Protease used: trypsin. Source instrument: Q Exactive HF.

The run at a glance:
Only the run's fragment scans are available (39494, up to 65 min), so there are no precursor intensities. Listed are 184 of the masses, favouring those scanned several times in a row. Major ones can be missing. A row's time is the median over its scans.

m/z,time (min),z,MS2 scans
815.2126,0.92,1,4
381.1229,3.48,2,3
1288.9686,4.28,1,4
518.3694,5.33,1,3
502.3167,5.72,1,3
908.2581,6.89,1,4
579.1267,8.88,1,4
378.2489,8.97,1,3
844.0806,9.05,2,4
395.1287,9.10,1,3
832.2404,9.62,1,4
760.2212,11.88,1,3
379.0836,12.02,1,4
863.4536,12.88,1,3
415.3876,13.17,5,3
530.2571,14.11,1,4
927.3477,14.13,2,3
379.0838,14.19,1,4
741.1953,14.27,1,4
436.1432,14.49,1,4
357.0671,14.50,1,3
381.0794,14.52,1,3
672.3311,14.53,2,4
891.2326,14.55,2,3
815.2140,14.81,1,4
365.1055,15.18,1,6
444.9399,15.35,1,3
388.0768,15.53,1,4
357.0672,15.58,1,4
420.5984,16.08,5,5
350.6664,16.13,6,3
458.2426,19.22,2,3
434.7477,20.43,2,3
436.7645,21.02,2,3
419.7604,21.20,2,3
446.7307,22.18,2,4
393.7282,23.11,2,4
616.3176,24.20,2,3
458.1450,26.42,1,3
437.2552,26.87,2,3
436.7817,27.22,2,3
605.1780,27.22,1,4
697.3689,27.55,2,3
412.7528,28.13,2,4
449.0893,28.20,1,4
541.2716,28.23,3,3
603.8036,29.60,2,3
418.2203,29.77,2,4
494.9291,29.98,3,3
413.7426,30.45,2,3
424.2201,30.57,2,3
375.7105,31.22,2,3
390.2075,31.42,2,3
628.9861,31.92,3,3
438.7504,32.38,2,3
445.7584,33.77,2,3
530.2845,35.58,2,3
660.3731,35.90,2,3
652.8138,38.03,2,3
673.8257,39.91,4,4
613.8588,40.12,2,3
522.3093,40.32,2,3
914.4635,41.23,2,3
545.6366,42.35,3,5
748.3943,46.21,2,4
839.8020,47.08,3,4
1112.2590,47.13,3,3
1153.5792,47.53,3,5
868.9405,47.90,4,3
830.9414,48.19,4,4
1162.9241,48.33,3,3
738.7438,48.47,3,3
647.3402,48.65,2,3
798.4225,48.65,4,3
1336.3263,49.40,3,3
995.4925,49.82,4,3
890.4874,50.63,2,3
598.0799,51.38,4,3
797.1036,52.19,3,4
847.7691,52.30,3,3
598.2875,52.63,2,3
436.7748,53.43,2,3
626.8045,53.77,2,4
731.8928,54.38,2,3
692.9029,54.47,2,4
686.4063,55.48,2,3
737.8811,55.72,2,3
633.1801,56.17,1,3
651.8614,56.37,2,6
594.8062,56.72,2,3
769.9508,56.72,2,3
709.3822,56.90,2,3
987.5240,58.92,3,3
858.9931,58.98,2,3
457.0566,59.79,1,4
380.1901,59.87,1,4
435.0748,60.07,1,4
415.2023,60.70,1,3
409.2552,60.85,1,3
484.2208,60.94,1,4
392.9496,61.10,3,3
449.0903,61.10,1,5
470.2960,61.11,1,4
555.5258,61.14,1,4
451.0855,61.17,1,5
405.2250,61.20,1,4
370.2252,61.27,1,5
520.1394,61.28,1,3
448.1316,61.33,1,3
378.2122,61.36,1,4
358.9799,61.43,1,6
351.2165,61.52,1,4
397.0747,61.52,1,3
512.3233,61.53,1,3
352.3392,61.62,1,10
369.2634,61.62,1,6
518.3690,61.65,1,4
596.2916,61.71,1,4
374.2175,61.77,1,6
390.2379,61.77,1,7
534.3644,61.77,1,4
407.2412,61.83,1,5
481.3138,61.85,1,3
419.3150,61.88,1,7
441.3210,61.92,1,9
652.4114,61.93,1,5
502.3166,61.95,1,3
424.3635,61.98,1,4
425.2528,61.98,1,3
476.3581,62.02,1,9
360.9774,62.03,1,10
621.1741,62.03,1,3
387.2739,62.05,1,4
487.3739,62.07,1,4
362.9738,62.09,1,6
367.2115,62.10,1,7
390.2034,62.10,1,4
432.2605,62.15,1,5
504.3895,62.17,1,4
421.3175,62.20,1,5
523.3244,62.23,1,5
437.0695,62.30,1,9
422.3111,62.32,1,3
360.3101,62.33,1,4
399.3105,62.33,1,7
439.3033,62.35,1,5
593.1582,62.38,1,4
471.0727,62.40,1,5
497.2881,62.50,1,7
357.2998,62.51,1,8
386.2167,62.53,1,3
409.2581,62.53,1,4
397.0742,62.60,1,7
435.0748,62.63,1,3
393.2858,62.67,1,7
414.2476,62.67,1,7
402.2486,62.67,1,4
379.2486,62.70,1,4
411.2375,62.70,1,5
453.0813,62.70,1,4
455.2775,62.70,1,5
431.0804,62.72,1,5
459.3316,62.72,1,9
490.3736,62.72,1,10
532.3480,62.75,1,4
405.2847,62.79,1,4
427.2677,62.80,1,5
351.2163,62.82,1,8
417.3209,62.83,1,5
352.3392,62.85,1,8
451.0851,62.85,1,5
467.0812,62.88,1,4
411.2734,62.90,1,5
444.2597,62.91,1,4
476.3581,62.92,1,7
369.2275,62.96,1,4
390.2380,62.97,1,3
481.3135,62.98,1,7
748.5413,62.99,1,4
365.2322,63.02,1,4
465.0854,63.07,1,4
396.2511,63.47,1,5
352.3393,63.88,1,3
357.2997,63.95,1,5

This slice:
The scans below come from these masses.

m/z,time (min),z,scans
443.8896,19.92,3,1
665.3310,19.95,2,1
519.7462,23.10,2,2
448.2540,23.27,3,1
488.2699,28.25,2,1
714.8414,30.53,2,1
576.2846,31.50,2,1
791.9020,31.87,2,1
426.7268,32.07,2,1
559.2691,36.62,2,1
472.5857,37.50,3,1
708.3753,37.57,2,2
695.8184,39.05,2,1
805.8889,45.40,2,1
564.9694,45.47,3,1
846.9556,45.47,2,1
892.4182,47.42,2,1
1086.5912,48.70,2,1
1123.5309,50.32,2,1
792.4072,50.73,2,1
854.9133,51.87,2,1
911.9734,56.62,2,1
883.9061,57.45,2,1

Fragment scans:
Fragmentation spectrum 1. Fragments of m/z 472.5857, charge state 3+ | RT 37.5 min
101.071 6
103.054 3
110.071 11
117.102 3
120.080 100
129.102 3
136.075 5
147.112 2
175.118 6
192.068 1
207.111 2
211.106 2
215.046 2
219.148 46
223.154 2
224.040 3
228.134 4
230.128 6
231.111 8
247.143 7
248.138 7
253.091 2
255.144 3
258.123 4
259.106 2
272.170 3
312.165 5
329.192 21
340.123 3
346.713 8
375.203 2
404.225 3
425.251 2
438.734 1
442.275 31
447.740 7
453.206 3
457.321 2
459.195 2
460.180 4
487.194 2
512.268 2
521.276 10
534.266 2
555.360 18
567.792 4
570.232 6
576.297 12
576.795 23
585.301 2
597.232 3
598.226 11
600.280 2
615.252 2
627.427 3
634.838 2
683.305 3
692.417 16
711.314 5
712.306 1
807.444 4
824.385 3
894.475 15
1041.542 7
Peptide: FVQFSDHIIGPR 99%
Identified fragments: 175.118: y1, 272.170: y2, 329.192: y3, 442.275: y4, 555.360: y5, 692.417: y6, 346.713: y6 2+, 807.444: y7, 404.225: y7 2+, 894.475: y8, 447.740: y8 2+, 1041.542: y9, 521.276: y9 2+, 585.301: y10 2+, 634.838: y11 2+, 247.143: b2, 375.203: b3, 255.144: y2-NH3, 312.165: y3-NH3, 425.251: y4-NH3, 438.734: y8-H2O 2+, 512.268: y9-H2O 2+, 576.297: y10-H2O 2+, 576.795: y10-NH3 2+, 219.148: a2, 228.134: internal VQ, 253.091: internal DH, 340.123: internal SDH, 453.206: internal SDHI, 487.194: internal FSDH, 101.071: imm. Q, 110.071: imm. H, 120.080: imm. F

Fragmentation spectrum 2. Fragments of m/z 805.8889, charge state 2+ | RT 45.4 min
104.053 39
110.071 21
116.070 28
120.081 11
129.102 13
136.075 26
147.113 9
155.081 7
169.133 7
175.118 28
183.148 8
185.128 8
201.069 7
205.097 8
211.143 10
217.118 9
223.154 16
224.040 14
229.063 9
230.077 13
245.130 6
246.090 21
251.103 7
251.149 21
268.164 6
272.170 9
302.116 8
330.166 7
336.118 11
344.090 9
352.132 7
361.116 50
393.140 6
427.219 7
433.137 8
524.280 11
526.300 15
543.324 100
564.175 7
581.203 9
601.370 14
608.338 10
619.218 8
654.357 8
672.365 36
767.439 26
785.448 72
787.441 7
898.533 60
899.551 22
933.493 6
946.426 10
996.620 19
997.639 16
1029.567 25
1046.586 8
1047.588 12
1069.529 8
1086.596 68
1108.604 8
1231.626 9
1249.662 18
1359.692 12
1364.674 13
Peptide: MNDYGMIIEPGTLR isolated at M+1 99%
Identified fragments: 175.118: y1, 543.324: y5, 672.365: y6, 785.448: y7, 898.533: y8, 1029.567: y9, 1086.596: y10, 1249.662: y11, 1364.674: y12, 246.090: b2, 361.116: b3, 581.203: b5, 526.300: y5-NH3, 654.357: y6-H2O, 767.439: y7-H2O, 229.063: b2-NH3, 344.090: b3-NH3, 564.175: b5-NH3, 155.081: internal PG, 230.077: internal ND, 245.130: internal MI, 336.118: internal DYG, 352.132: internal YGM, 393.140: internal NDY, 104.053: imm. M, 136.075: imm. Y

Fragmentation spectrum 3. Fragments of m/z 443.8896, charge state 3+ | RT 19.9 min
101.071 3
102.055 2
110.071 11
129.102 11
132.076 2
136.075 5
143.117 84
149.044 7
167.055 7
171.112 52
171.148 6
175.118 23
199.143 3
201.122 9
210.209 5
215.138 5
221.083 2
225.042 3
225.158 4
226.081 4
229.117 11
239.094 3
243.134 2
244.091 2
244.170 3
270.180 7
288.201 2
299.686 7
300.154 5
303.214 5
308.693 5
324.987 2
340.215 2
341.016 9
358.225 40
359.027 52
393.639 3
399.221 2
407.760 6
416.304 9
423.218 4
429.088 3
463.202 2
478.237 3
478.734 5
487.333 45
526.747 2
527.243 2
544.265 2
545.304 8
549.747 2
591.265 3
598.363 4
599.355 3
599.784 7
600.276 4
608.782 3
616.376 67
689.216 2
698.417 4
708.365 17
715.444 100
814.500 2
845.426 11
Peptide: IENQHYEQIR 99%
Identified fragments: 175.118: y1, 288.201: y2, 545.304: y4, 708.365: y5, 845.426: y6, 423.218: y6 2+, 544.265: y8 2+, 608.782: y9 2+, 243.134: b2, 478.237: y7-H2O 2+, 478.734: y7-NH3 2+, 599.784: y9-H2O 2+, 600.276: y9-NH3 2+, 215.138: a2, 101.071: imm. Q, 102.055: imm. E, 110.071: imm. H, 136.075: imm. Y
Further peaks fit a co-eluting peptide: AVVEALKR [z=2] - 171.112: b2, 270.180: b3, 303.214: y2, 399.221: b4, 487.333: y4, 616.376: y5, 715.444: y6

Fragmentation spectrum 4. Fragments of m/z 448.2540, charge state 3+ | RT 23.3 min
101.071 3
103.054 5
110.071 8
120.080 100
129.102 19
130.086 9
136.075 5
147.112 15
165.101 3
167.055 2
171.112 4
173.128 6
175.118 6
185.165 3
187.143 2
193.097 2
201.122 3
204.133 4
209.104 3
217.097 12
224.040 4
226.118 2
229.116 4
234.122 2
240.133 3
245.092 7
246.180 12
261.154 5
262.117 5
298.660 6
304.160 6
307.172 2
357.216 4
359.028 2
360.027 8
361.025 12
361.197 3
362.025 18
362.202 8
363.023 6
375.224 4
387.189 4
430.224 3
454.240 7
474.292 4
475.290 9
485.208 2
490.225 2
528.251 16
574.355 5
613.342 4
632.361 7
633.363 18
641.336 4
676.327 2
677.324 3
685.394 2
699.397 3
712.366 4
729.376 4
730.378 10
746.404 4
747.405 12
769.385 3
Peptide: ARDANLQVITNK 99%
Identified fragments: 147.112: y1, 261.154: y2, 362.202: y3, 475.290: y4, 574.355: y5, 528.251: b5, 641.336: b6, 769.385: b7, 129.102: y1-H2O, 130.086: y1-NH3, 685.394: y6-NH3, 613.342: a6, 101.071: imm. Q
Further peaks fit a co-eluting peptide: FNGTVEVK [z=2] - 246.180: y2, 262.117: b2, 375.224: y3, 474.292: y4, 632.361: y6, 746.404: y7

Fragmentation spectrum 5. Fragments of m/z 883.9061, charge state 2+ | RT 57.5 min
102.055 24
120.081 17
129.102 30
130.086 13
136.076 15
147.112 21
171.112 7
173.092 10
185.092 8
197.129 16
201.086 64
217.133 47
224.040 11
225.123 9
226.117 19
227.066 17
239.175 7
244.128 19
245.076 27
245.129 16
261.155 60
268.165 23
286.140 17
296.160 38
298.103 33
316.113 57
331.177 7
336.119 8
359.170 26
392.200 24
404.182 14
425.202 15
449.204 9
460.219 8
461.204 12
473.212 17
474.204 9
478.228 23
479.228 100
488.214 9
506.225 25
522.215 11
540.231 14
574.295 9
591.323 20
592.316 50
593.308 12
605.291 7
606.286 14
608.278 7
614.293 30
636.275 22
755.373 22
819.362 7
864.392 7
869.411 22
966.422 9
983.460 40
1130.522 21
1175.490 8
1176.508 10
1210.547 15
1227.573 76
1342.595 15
Peptide: [-17.0265]-QLAEDPFNNYLSMNK 99%
Identified fragments: 147.112: y1, 261.155: y2, 392.200: y3, 479.228: y4, 592.316: y5, 755.373: y6, 869.411: y7, 983.460: y8, 1130.522: y9, 1227.573: y10, 614.293: y10 2+, 1342.595: y11, 225.123: b2, 296.160: b3, 425.202: b4, 540.231: b5, 1175.490: b10, 129.102: y1-H2O, 130.086: y1-NH3, 244.128: y2-NH3, 574.295: y5-H2O, 966.422: y8-NH3, 1210.547: y10-NH3, 605.291: y10-H2O 2+, 522.215: b5-H2O, 197.129: a2, 268.165: a3, 173.092: internal AE-CO, 201.086: internal AE, 217.133: internal PF-CO, 227.066: internal ED-H2O, 245.076: internal ED, 245.129: internal PF, 298.103: internal AED-H2O, 316.113: internal AED, 359.170: internal PFN, 473.212: internal PFNN, 478.228: internal NYLS, 636.275: internal PFNNY, 102.055: imm. E, 120.081: imm. F, 136.076: imm. Y

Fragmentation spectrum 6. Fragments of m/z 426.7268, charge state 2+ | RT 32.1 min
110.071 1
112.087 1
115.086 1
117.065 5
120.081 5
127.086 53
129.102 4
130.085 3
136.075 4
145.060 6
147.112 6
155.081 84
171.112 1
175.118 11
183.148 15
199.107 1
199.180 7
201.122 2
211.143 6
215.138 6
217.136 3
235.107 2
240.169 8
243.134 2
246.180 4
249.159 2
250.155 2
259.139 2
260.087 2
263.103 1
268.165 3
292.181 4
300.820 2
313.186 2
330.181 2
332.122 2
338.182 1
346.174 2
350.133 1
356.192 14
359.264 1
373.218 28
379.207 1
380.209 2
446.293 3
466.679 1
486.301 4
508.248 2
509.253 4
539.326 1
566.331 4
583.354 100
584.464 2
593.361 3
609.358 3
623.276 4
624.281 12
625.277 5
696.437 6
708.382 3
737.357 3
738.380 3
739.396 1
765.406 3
Peptide: SGDFSLVK 90%
Identified fragments: 147.112: y1, 246.180: y2, 359.264: y3, 446.293: y4, 593.361: y5, 708.382: y6, 765.406: y7, 145.060: b2, 260.087: b3, 129.102: y1-H2O, 130.085: y1-NH3, 215.138: y4-NH3 2+, 117.065: a2, 120.081: imm. F
Further peaks fit a co-eluting peptide: GPIPLPTR [z=2] - 155.081: b2, 175.118: y1, 268.165: b3, 373.218: y3, 486.301: y4, 583.354: y5, 696.437: y6

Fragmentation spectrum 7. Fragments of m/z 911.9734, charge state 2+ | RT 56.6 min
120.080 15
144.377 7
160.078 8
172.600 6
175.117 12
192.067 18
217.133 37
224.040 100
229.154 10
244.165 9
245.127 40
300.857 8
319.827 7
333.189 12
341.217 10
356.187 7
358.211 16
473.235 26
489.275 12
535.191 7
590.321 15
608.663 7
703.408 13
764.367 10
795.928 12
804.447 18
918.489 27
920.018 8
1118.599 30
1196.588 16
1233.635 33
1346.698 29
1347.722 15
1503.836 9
Peptide: MTPFLDSLNTLTGVSAR 99%
Identified fragments: 175.117: y1, 333.189: y3, 489.275: y5, 590.321: y6, 703.408: y7, 804.447: y8, 918.489: y9, 1118.599: y11, 1346.698: y13, 795.928: y15 2+, 1233.635: b11, 358.211: internal PFL, 473.235: internal PFLD, 120.080: imm. F

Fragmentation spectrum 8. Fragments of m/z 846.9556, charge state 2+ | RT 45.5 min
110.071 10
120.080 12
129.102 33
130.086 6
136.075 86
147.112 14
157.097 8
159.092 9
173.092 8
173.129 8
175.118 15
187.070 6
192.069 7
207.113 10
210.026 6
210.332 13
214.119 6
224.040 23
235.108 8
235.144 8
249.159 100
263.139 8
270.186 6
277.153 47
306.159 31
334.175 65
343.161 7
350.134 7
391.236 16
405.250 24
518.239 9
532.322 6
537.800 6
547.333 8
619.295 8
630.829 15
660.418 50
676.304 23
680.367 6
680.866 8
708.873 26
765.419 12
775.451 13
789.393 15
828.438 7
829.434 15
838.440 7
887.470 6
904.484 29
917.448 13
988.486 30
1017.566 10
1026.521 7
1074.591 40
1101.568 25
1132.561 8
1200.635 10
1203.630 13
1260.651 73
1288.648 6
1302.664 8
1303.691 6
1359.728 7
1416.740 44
Peptide: YIGVGEGIEDLRPFK 99%
Identified fragments: 147.112: y1, 391.236: y3, 547.333: y4, 660.418: y5, 775.451: y6, 904.484: y7, 1017.566: y8, 1074.591: y9, 537.800: y9 2+, 1203.630: y10, 1260.651: y11, 630.829: y11 2+, 1359.728: y12, 680.367: y12 2+, 1416.740: y13, 708.873: y13 2+, 765.419: y14 2+, 277.153: b2, 334.175: b3, 1302.664: b12, 129.102: y1-H2O, 130.086: y1-NH3, 887.470: y7-NH3, 249.159: a2, 838.440: parent-NH3 2+, 157.097: internal GV, 187.070: internal GE, 214.119: internal GVG, 343.161: internal GVGE, 120.080: imm. F, 136.075: imm. Y, 680.866: y12 2+ isotope

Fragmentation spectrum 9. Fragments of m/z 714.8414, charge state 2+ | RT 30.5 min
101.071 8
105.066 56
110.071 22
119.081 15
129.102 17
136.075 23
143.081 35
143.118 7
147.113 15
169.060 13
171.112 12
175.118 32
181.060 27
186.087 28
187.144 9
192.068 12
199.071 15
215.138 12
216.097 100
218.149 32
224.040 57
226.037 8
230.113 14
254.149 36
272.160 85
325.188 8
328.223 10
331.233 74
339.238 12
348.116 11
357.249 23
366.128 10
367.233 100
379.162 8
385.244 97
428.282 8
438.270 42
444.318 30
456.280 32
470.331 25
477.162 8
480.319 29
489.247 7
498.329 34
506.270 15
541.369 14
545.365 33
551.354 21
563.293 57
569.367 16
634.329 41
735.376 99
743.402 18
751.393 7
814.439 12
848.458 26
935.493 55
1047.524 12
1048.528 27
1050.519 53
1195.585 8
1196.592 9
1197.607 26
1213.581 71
Peptide: SQYDSITAGPAYR 99%
Identified fragments: 175.118: y1, 506.270: y4, 563.293: y5, 634.329: y6, 735.376: y7, 848.458: y8, 935.493: y9, 1050.519: y10, 1213.581: y11, 216.097: b2, 379.162: b3, 489.247: y4-NH3, 199.071: b2-NH3, 477.162: b4-NH3, 230.113: internal TAG, 348.116: internal YDS-H2O, 366.128: internal YDS, 101.071: imm. Q, 136.075: imm. Y

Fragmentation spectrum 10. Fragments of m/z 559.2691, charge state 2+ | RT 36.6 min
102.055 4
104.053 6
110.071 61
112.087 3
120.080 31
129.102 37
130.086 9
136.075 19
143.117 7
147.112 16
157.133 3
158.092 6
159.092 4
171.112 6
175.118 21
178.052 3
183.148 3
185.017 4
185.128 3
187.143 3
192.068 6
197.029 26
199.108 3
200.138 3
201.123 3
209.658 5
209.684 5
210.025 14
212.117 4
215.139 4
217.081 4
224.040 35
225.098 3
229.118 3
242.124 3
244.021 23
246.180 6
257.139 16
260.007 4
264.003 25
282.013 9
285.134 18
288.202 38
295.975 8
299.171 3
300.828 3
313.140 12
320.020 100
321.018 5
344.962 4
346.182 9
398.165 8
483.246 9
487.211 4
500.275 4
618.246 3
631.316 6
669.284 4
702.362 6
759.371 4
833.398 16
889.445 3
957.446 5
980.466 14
Peptide: HFMAMPDLR 99%
Identified fragments: 175.118: y1, 288.202: y2, 631.316: y5, 702.362: y6, 833.398: y7, 980.466: y8, 285.134: b2, 487.211: b4, 618.246: b5, 158.092: y1-NH3, 398.165: b3-H2O, 257.139: a2, 104.053: imm. M, 110.071: imm. H, 112.087: imm. R-NH3, 120.080: imm. F

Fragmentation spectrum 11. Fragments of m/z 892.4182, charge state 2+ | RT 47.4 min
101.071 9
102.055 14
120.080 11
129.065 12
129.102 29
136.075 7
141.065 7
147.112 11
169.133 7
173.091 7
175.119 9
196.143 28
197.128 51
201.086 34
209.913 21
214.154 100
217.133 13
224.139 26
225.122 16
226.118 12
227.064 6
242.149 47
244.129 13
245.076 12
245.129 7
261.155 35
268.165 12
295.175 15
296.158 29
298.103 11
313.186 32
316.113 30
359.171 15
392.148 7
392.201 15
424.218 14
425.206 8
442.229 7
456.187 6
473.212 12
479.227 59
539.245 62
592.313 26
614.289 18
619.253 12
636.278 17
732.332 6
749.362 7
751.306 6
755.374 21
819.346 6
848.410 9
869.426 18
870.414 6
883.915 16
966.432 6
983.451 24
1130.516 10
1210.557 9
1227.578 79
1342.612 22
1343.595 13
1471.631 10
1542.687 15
Relative to scan 5, this peptide measures about 17.02 Da heavier. The peaks in common include scan 5's y5, y6, y7, y8, y9, y10, y10 2+ and y11. Shifted by that mass: scan 5's b2 to 242.149, b3 to 313.186, b4 to 442.229.
Peptide: QLAEDPFNNYLSMNK 99%
Identified fragments: 147.112: y1, 261.155: y2, 392.201: y3, 479.227: y4, 592.313: y5, 755.374: y6, 869.426: y7, 983.451: y8, 1130.516: y9, 1227.578: y10, 614.289: y10 2+, 1342.612: y11, 1471.631: y12, 1542.687: y13, 242.149: b2, 313.186: b3, 442.229: b4, 129.102: y1-H2O, 244.129: y2-NH3, 966.432: y8-NH3, 1210.557: y10-NH3, 224.139: b2-H2O, 225.122: b2-NH3, 295.175: b3-H2O, 296.158: b3-NH3, 424.218: b4-H2O, 425.206: b4-NH3, 539.245: b5-H2O, 101.071: a1, 214.154: a2, 883.915: parent-NH3 2+, 173.091: internal AE-CO, 201.086: internal AE, 217.133: internal PF-CO, 227.064: internal ED-H2O, 245.076: internal ED, 245.129: internal PF, 298.103: internal AED-H2O, 316.113: internal AED, 359.171: internal PFN, 473.212: internal PFNN, 636.278: internal PFNNY, 749.362: internal PFNNYL, 102.055: imm. E, 120.080: imm. F, 136.075: imm. Y

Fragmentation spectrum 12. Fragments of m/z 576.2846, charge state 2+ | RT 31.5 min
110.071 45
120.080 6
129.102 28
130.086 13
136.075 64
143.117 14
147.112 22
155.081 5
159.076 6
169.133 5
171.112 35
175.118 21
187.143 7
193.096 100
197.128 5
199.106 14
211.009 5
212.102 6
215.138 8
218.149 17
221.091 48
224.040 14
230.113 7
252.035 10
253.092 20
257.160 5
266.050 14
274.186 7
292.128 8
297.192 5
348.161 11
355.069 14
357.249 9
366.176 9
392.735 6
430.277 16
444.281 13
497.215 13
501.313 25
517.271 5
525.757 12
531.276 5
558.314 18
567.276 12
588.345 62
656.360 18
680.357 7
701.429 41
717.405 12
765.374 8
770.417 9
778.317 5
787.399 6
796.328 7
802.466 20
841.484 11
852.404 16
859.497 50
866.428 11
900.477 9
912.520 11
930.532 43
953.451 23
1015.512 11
Peptide: TPTGDLSFDAK 99%
Identified fragments: 147.112: y1, 218.149: y2, 567.276: y5, 680.357: y6, 852.404: y8, 953.451: y9, 525.757: y10 2+, 199.106: b2, 129.102: y1-H2O, 130.086: y1-NH3, 171.112: a2, 120.080: imm. F
Further peaks fit a co-eluting peptide: GYAGTLSAGVVR [z=2] - 175.118: y1, 221.091: b2, 274.186: y2, 292.128: b3, 430.277: y4, 501.313: y5, 588.345: y6, 701.429: y7, 859.497: y9, 930.532: y10

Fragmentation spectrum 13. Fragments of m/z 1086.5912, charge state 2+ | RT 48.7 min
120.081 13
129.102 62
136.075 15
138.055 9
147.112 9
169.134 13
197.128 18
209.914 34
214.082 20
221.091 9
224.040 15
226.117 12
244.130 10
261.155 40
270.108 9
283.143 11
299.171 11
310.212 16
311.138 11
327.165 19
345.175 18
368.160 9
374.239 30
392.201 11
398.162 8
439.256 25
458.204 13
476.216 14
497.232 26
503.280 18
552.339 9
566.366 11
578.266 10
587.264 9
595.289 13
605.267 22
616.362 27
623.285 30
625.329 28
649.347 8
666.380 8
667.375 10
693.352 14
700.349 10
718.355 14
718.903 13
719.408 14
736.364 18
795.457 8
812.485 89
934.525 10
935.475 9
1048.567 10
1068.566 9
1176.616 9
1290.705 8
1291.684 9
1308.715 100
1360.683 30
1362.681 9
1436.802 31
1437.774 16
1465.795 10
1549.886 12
Peptide: GSSLMFIKPGDQVPVLELNK 99%
Identified fragments: 147.112: y1, 261.155: y2, 374.239: y3, 503.280: y4, 616.362: y5, 812.485: y7, 1308.715: y12, 1436.802: y13, 718.903: y13 2+, 1549.886: y14, 345.175: b4, 476.216: b5, 623.285: b6, 736.364: b7, 1360.683: b13, 129.102: y1-H2O, 244.130: y2-NH3, 795.457: y7-NH3, 1290.705: y12-H2O, 1291.684: y12-NH3, 214.082: b3-H2O, 327.165: b4-H2O, 458.204: b5-H2O, 605.267: b6-H2O, 718.355: b7-H2O, 595.289: a6, 169.134: internal VP-CO, 197.128: internal VP, 270.108: internal PGD, 310.212: internal PVL, 392.201: internal LMF, 398.162: internal PGDQ, 439.256: internal PVLE, 497.232: internal PGDQV, 552.339: internal PVLEL, 666.380: internal PVLELN, 120.081: imm. F, 719.408: y13 2+ isotope

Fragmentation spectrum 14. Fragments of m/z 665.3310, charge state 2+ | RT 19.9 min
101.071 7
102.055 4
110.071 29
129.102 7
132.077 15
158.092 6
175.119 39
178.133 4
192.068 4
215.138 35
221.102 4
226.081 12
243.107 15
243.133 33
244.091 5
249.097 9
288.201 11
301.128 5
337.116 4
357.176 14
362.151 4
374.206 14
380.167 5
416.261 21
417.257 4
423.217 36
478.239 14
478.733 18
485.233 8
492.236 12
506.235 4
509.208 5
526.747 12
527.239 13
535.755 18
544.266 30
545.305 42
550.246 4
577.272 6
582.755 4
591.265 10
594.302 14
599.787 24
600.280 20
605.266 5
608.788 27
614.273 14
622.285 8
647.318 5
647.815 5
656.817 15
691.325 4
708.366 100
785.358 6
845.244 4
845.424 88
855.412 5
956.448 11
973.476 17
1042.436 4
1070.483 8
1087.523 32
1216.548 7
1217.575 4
Same neutral mass as scan 3, at another charge and at about the same time. Shared peaks include scan 3's y1, y2, y4, y5, y6, y6 2+, y8 2+ and y9 2+.
Peptide: IENQHYEQIR 99%
Identified fragments: 175.119: y1, 288.201: y2, 416.261: y3, 545.305: y4, 708.366: y5, 845.424: y6, 423.217: y6 2+, 973.476: y7, 1087.523: y8, 544.266: y8 2+, 608.788: y9 2+, 243.133: b2, 357.176: b3, 485.233: b4, 785.358: b6, 158.092: y1-NH3, 956.448: y7-NH3, 478.239: y7-H2O 2+, 478.733: y7-NH3 2+, 535.755: y8-NH3 2+, 599.787: y9-H2O 2+, 600.280: y9-NH3 2+, 605.266: b5-NH3, 215.138: a2, 656.817: parent-NH3 2+, 226.081: internal EN-H2O, 243.107: internal NQ, 244.091: internal EN, 301.128: internal HY, 380.167: internal NQH, 509.208: internal ENQH, 101.071: imm. Q, 102.055: imm. E, 110.071: imm. H

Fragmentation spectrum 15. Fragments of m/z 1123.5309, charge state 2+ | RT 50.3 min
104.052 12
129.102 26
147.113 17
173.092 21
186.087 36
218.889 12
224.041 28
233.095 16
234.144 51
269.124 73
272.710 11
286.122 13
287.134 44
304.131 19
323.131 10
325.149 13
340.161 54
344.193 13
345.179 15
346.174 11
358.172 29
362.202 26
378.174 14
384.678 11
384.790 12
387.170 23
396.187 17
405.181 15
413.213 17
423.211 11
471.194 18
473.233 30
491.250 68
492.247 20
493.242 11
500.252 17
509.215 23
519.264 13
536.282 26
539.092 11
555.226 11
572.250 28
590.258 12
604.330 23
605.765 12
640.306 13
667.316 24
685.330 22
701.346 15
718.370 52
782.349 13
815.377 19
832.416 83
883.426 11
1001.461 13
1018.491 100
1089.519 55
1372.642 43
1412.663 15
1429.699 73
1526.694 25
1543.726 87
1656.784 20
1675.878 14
Peptide: GQTAMTINGPWAWNNIEQSK 90%
Identified fragments: 147.113: y1, 234.144: y2, 362.202: y3, 491.250: y4, 604.330: y5, 718.370: y6, 832.416: y7, 1018.491: y8, 1089.519: y9, 1372.642: y11, 1429.699: y12, 1543.726: y13, 186.087: b2, 287.134: b3, 358.172: b4, 590.258: b6, 129.102: y1-H2O, 344.193: y3-H2O, 345.179: y3-NH3, 473.233: y4-H2O, 701.346: y6-NH3, 815.377: y7-NH3, 1001.461: y8-NH3, 1412.663: y12-NH3, 1526.694: y13-NH3, 269.124: b3-H2O, 340.161: b4-H2O, 471.194: b5-H2O, 572.250: b6-H2O, 685.330: b7-H2O, 173.092: internal TA, 233.095: internal MT, 286.122: internal TAM-H2O, 304.131: internal TAM, 405.181: internal TAMT, 104.052: imm. M

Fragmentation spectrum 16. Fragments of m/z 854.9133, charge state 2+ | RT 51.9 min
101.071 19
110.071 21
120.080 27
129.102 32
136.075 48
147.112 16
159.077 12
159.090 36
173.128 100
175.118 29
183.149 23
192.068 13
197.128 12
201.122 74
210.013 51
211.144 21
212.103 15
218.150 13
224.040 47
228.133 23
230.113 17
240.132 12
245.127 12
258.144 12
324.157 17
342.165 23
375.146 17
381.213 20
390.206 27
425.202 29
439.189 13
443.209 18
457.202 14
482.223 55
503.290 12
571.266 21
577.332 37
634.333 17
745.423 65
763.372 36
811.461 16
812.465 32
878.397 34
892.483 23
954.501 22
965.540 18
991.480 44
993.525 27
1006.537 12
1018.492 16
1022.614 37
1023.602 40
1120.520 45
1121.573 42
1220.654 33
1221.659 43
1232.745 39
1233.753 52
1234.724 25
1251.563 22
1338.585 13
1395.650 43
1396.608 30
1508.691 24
Peptide: TVLGSMELDEMLSQR 98%
Identified fragments: 175.118: y1, 390.206: y3, 503.290: y4, 634.333: y5, 763.372: y6, 878.397: y7, 991.480: y8, 1120.520: y9, 1251.563: y10, 1338.585: y11, 1508.691: y13, 201.122: b2, 173.128: a2, 240.132: internal LGS-H2O, 258.144: internal LGS, 101.071: imm. Q

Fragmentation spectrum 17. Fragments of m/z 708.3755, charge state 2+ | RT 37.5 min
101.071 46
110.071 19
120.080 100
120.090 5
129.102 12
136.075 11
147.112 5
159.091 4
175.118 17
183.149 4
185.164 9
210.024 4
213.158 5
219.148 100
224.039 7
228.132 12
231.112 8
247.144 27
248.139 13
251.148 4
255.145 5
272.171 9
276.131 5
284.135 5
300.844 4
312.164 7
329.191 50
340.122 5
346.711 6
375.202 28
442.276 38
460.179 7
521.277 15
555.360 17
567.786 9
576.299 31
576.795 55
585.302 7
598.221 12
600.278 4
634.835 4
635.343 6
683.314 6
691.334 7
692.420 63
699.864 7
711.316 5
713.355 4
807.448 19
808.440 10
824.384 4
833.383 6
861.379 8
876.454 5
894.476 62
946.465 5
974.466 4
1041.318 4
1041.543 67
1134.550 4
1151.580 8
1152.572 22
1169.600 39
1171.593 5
Same neutral mass as scan 1, at another charge and at about the same time. The peaks in common include scan 1's y6, y6 2+, y7, y8, y9, y9 2+, y10 2+ and y11 2+.
Peptide: FVQFSDHIIGPR 99%
Identified fragments: 175.118: y1, 272.171: y2, 329.191: y3, 442.276: y4, 555.360: y5, 692.420: y6, 346.711: y6 2+, 807.448: y7, 894.476: y8, 1041.543: y9, 521.277: y9 2+, 1169.600: y10, 585.302: y10 2+, 634.835: y11 2+, 247.144: b2, 375.202: b3, 861.379: b7, 974.466: b8, 255.145: y2-NH3, 312.164: y3-NH3, 876.454: y8-H2O, 1151.580: y10-H2O, 1152.572: y10-NH3, 576.299: y10-H2O 2+, 576.795: y10-NH3 2+, 219.148: a2, 699.864: parent-NH3 2+, 228.132: internal VQ, 248.139: internal QF-CO, 251.148: internal HI, 276.131: internal QF, 340.122: internal SDH, 101.071: imm. Q, 110.071: imm. H, 120.080: imm. F, 635.343: y11 2+ isotope

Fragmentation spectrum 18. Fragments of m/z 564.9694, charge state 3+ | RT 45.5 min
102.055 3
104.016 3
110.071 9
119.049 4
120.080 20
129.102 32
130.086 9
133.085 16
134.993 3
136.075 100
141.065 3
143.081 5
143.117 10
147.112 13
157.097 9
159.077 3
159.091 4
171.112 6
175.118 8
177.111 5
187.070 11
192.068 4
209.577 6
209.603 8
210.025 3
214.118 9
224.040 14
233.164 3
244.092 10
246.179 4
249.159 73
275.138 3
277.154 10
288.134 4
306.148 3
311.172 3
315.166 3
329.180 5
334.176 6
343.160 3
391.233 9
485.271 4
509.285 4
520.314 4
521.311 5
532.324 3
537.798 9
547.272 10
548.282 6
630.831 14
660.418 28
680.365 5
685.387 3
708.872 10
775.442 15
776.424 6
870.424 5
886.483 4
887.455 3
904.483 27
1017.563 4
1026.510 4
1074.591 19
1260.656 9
Same neutral mass as scan 8, at another charge and at about the same time. Shared peaks include that scan's y7, y8, y9, y9 2+, y11, y11 2+, y12 2+ and y13 2+.
Peptide: YIGVGEGIEDLRPFK 99%
Identified fragments: 147.112: y1, 391.233: y3, 660.418: y5, 775.442: y6, 904.483: y7, 1017.563: y8, 509.285: y8 2+, 1074.591: y9, 537.798: y9 2+, 1260.656: y11, 630.831: y11 2+, 680.365: y12 2+, 708.872: y13 2+, 277.154: b2, 334.176: b3, 129.102: y1-H2O, 130.086: y1-NH3, 886.483: y7-H2O, 887.455: y7-NH3, 249.159: a2, 143.117: internal IG-CO, 157.097: internal GV, 159.077: internal GE-CO, 171.112: internal IG, 187.070: internal GE, 214.118: internal GVG, 244.092: internal GEG, 343.160: internal GVGE, 102.055: imm. E, 120.080: imm. F, 136.075: imm. Y

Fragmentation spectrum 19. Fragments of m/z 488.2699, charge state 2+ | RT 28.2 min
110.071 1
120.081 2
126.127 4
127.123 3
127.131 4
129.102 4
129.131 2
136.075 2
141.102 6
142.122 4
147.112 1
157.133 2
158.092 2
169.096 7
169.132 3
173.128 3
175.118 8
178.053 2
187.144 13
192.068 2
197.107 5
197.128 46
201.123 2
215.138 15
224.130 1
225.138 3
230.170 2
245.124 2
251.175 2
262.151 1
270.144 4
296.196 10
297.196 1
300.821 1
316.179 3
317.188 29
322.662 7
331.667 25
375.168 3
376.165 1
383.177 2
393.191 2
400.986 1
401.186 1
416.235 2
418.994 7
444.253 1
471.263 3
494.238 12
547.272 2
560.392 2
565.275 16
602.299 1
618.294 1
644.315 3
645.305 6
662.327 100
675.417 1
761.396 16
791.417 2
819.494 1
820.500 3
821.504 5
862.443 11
Peptide: ITVPATMSR 99%
Identified fragments: 175.118: y1, 262.151: y2, 393.191: y3, 494.238: y4, 565.275: y5, 662.327: y6, 331.667: y6 2+, 761.396: y7, 862.443: y8, 215.138: b2, 158.092: y1-NH3, 245.124: y2-NH3, 376.165: y3-NH3, 644.315: y6-H2O, 645.305: y6-NH3, 322.662: y6-H2O 2+, 197.128: b2-H2O, 296.196: b3-H2O, 187.144: a2, 141.102: internal PA-CO, 169.096: internal PA, 173.128: internal TV-CO, 201.123: internal TV, 270.144: internal PAT, 401.186: internal PATM

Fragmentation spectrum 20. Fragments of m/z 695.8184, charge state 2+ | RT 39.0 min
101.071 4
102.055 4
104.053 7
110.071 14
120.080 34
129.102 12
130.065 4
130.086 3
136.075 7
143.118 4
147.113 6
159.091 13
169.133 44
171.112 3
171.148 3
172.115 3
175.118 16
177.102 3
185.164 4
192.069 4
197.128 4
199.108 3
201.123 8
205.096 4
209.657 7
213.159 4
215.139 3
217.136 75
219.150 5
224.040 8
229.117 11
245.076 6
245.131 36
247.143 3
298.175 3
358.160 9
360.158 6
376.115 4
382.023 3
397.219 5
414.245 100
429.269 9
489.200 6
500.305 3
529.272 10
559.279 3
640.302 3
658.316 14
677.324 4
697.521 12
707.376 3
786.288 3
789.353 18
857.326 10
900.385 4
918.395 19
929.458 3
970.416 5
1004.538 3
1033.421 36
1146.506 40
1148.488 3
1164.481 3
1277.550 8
Peptide: IMLDEMEDPAAR 99%
Identified fragments: 175.118: y1, 414.245: y4, 529.272: y5, 658.316: y6, 789.353: y7, 918.395: y8, 1033.421: y9, 1146.506: y10, 1277.550: y11, 245.131: b2, 397.219: y4-NH3, 640.302: y6-H2O, 900.385: y8-H2O, 217.136: a2, 201.123: internal LD-CO, 229.117: internal LD, 245.076: internal DE, 358.160: internal LDE, 360.158: internal MLD, 376.115: internal DEM, 489.200: internal MLDE, 102.055: imm. E, 104.053: imm. M

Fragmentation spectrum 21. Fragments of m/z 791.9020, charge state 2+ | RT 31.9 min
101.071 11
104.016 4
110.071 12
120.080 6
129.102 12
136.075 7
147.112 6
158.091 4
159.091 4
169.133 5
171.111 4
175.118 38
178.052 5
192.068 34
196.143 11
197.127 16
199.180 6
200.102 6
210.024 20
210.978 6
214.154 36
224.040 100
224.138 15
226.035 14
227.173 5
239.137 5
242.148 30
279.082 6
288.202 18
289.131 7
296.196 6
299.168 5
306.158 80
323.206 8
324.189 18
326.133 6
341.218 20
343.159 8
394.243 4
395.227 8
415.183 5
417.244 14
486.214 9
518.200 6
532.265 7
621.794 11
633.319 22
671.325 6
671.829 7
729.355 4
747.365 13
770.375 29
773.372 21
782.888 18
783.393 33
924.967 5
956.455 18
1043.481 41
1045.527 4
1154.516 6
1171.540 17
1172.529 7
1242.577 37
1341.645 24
Peptide: QLVAQSWHTDEIR 99%
Identified fragments: 175.118: y1, 288.202: y2, 417.244: y3, 532.265: y4, 633.319: y5, 770.375: y6, 956.455: y7, 1043.481: y8, 1171.540: y9, 1242.577: y10, 621.794: y10 2+, 1341.645: y11, 671.325: y11 2+, 242.148: b2, 341.218: b3, 158.091: y1-NH3, 1154.516: y9-NH3, 224.138: b2-H2O, 323.206: b3-H2O, 324.189: b3-NH3, 394.243: b4-H2O, 395.227: b4-NH3, 101.071: a1, 214.154: a2, 782.888: parent-H2O 2+, 783.393: parent-NH3 2+, 171.111: internal VA, 200.102: internal AQ, 299.168: internal VAQ, 110.071: imm. H, 159.091: imm. W, 671.829: y11 2+ isotope

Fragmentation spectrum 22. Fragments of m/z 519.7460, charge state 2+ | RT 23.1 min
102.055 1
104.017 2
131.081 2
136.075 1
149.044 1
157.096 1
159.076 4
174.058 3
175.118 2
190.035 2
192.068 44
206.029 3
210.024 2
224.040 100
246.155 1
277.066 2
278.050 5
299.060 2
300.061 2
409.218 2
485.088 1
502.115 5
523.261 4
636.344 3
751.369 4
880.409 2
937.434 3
Peptide: TGEDLNYAR 90%
Identified fragments: 175.118: y1, 246.155: y2, 409.218: y3, 523.261: y4, 636.344: y5, 751.369: y6, 880.409: y7, 937.434: y8, 159.076: b2, 131.081: a2, 102.055: imm. E, 136.075: imm. Y

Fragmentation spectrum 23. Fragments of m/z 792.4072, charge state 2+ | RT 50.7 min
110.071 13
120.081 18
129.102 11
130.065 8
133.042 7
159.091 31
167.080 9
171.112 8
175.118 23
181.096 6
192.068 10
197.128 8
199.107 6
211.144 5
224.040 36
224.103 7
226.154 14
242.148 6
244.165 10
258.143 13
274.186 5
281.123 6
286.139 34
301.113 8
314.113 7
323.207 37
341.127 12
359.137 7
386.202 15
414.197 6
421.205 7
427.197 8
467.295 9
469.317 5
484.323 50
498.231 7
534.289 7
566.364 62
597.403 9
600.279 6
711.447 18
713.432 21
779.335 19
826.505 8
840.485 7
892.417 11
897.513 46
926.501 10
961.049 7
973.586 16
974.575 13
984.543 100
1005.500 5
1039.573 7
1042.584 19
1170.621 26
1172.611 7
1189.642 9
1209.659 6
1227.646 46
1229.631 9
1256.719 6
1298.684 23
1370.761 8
Peptide: DGIAGWSGENLPLVR 90%
Identified fragments: 175.118: y1, 274.186: y2, 484.323: y4, 597.403: y5, 711.447: y6, 840.485: y7, 897.513: y8, 984.543: y9, 1170.621: y10, 1227.646: y11, 1298.684: y12, 286.139: b3, 414.197: b5, 600.279: b6, 467.295: y4-NH3, 258.143: a3, 386.202: a5, 171.112: internal GI, 211.144: internal LP, 242.148: internal GIA, 301.113: internal GEN, 159.091: imm. W

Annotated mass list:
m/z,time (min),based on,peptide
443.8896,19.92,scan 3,IENQHYEQIR
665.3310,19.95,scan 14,IENQHYEQIR
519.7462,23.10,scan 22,TGEDLNYAR
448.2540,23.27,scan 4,ARDANLQVITNK
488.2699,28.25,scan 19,ITVPATMSR
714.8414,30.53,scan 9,SQYDSITAGPAYR
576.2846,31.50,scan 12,TPTGDLSFDAK
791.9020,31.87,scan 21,QLVAQSWHTDEIR
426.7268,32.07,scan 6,SGDFSLVK
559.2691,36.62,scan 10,HFMAMPDLR
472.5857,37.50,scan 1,FVQFSDHIIGPR
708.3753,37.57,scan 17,FVQFSDHIIGPR
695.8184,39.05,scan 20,IMLDEMEDPAAR
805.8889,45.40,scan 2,MNDYGMIIEPGTLR isolated at M+1
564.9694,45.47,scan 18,YIGVGEGIEDLRPFK
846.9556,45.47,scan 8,YIGVGEGIEDLRPFK
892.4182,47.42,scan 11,QLAEDPFNNYLSMNK
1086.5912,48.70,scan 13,GSSLMFIKPGDQVPVLELNK
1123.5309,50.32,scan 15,GQTAMTINGPWAWNNIEQSK
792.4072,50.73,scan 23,DGIAGWSGENLPLVR
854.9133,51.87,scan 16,TVLGSMELDEMLSQR
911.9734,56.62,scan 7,MTPFLDSLNTLTGVSAR
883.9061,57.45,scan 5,[-17.0265]-QLAEDPFNNYLSMNK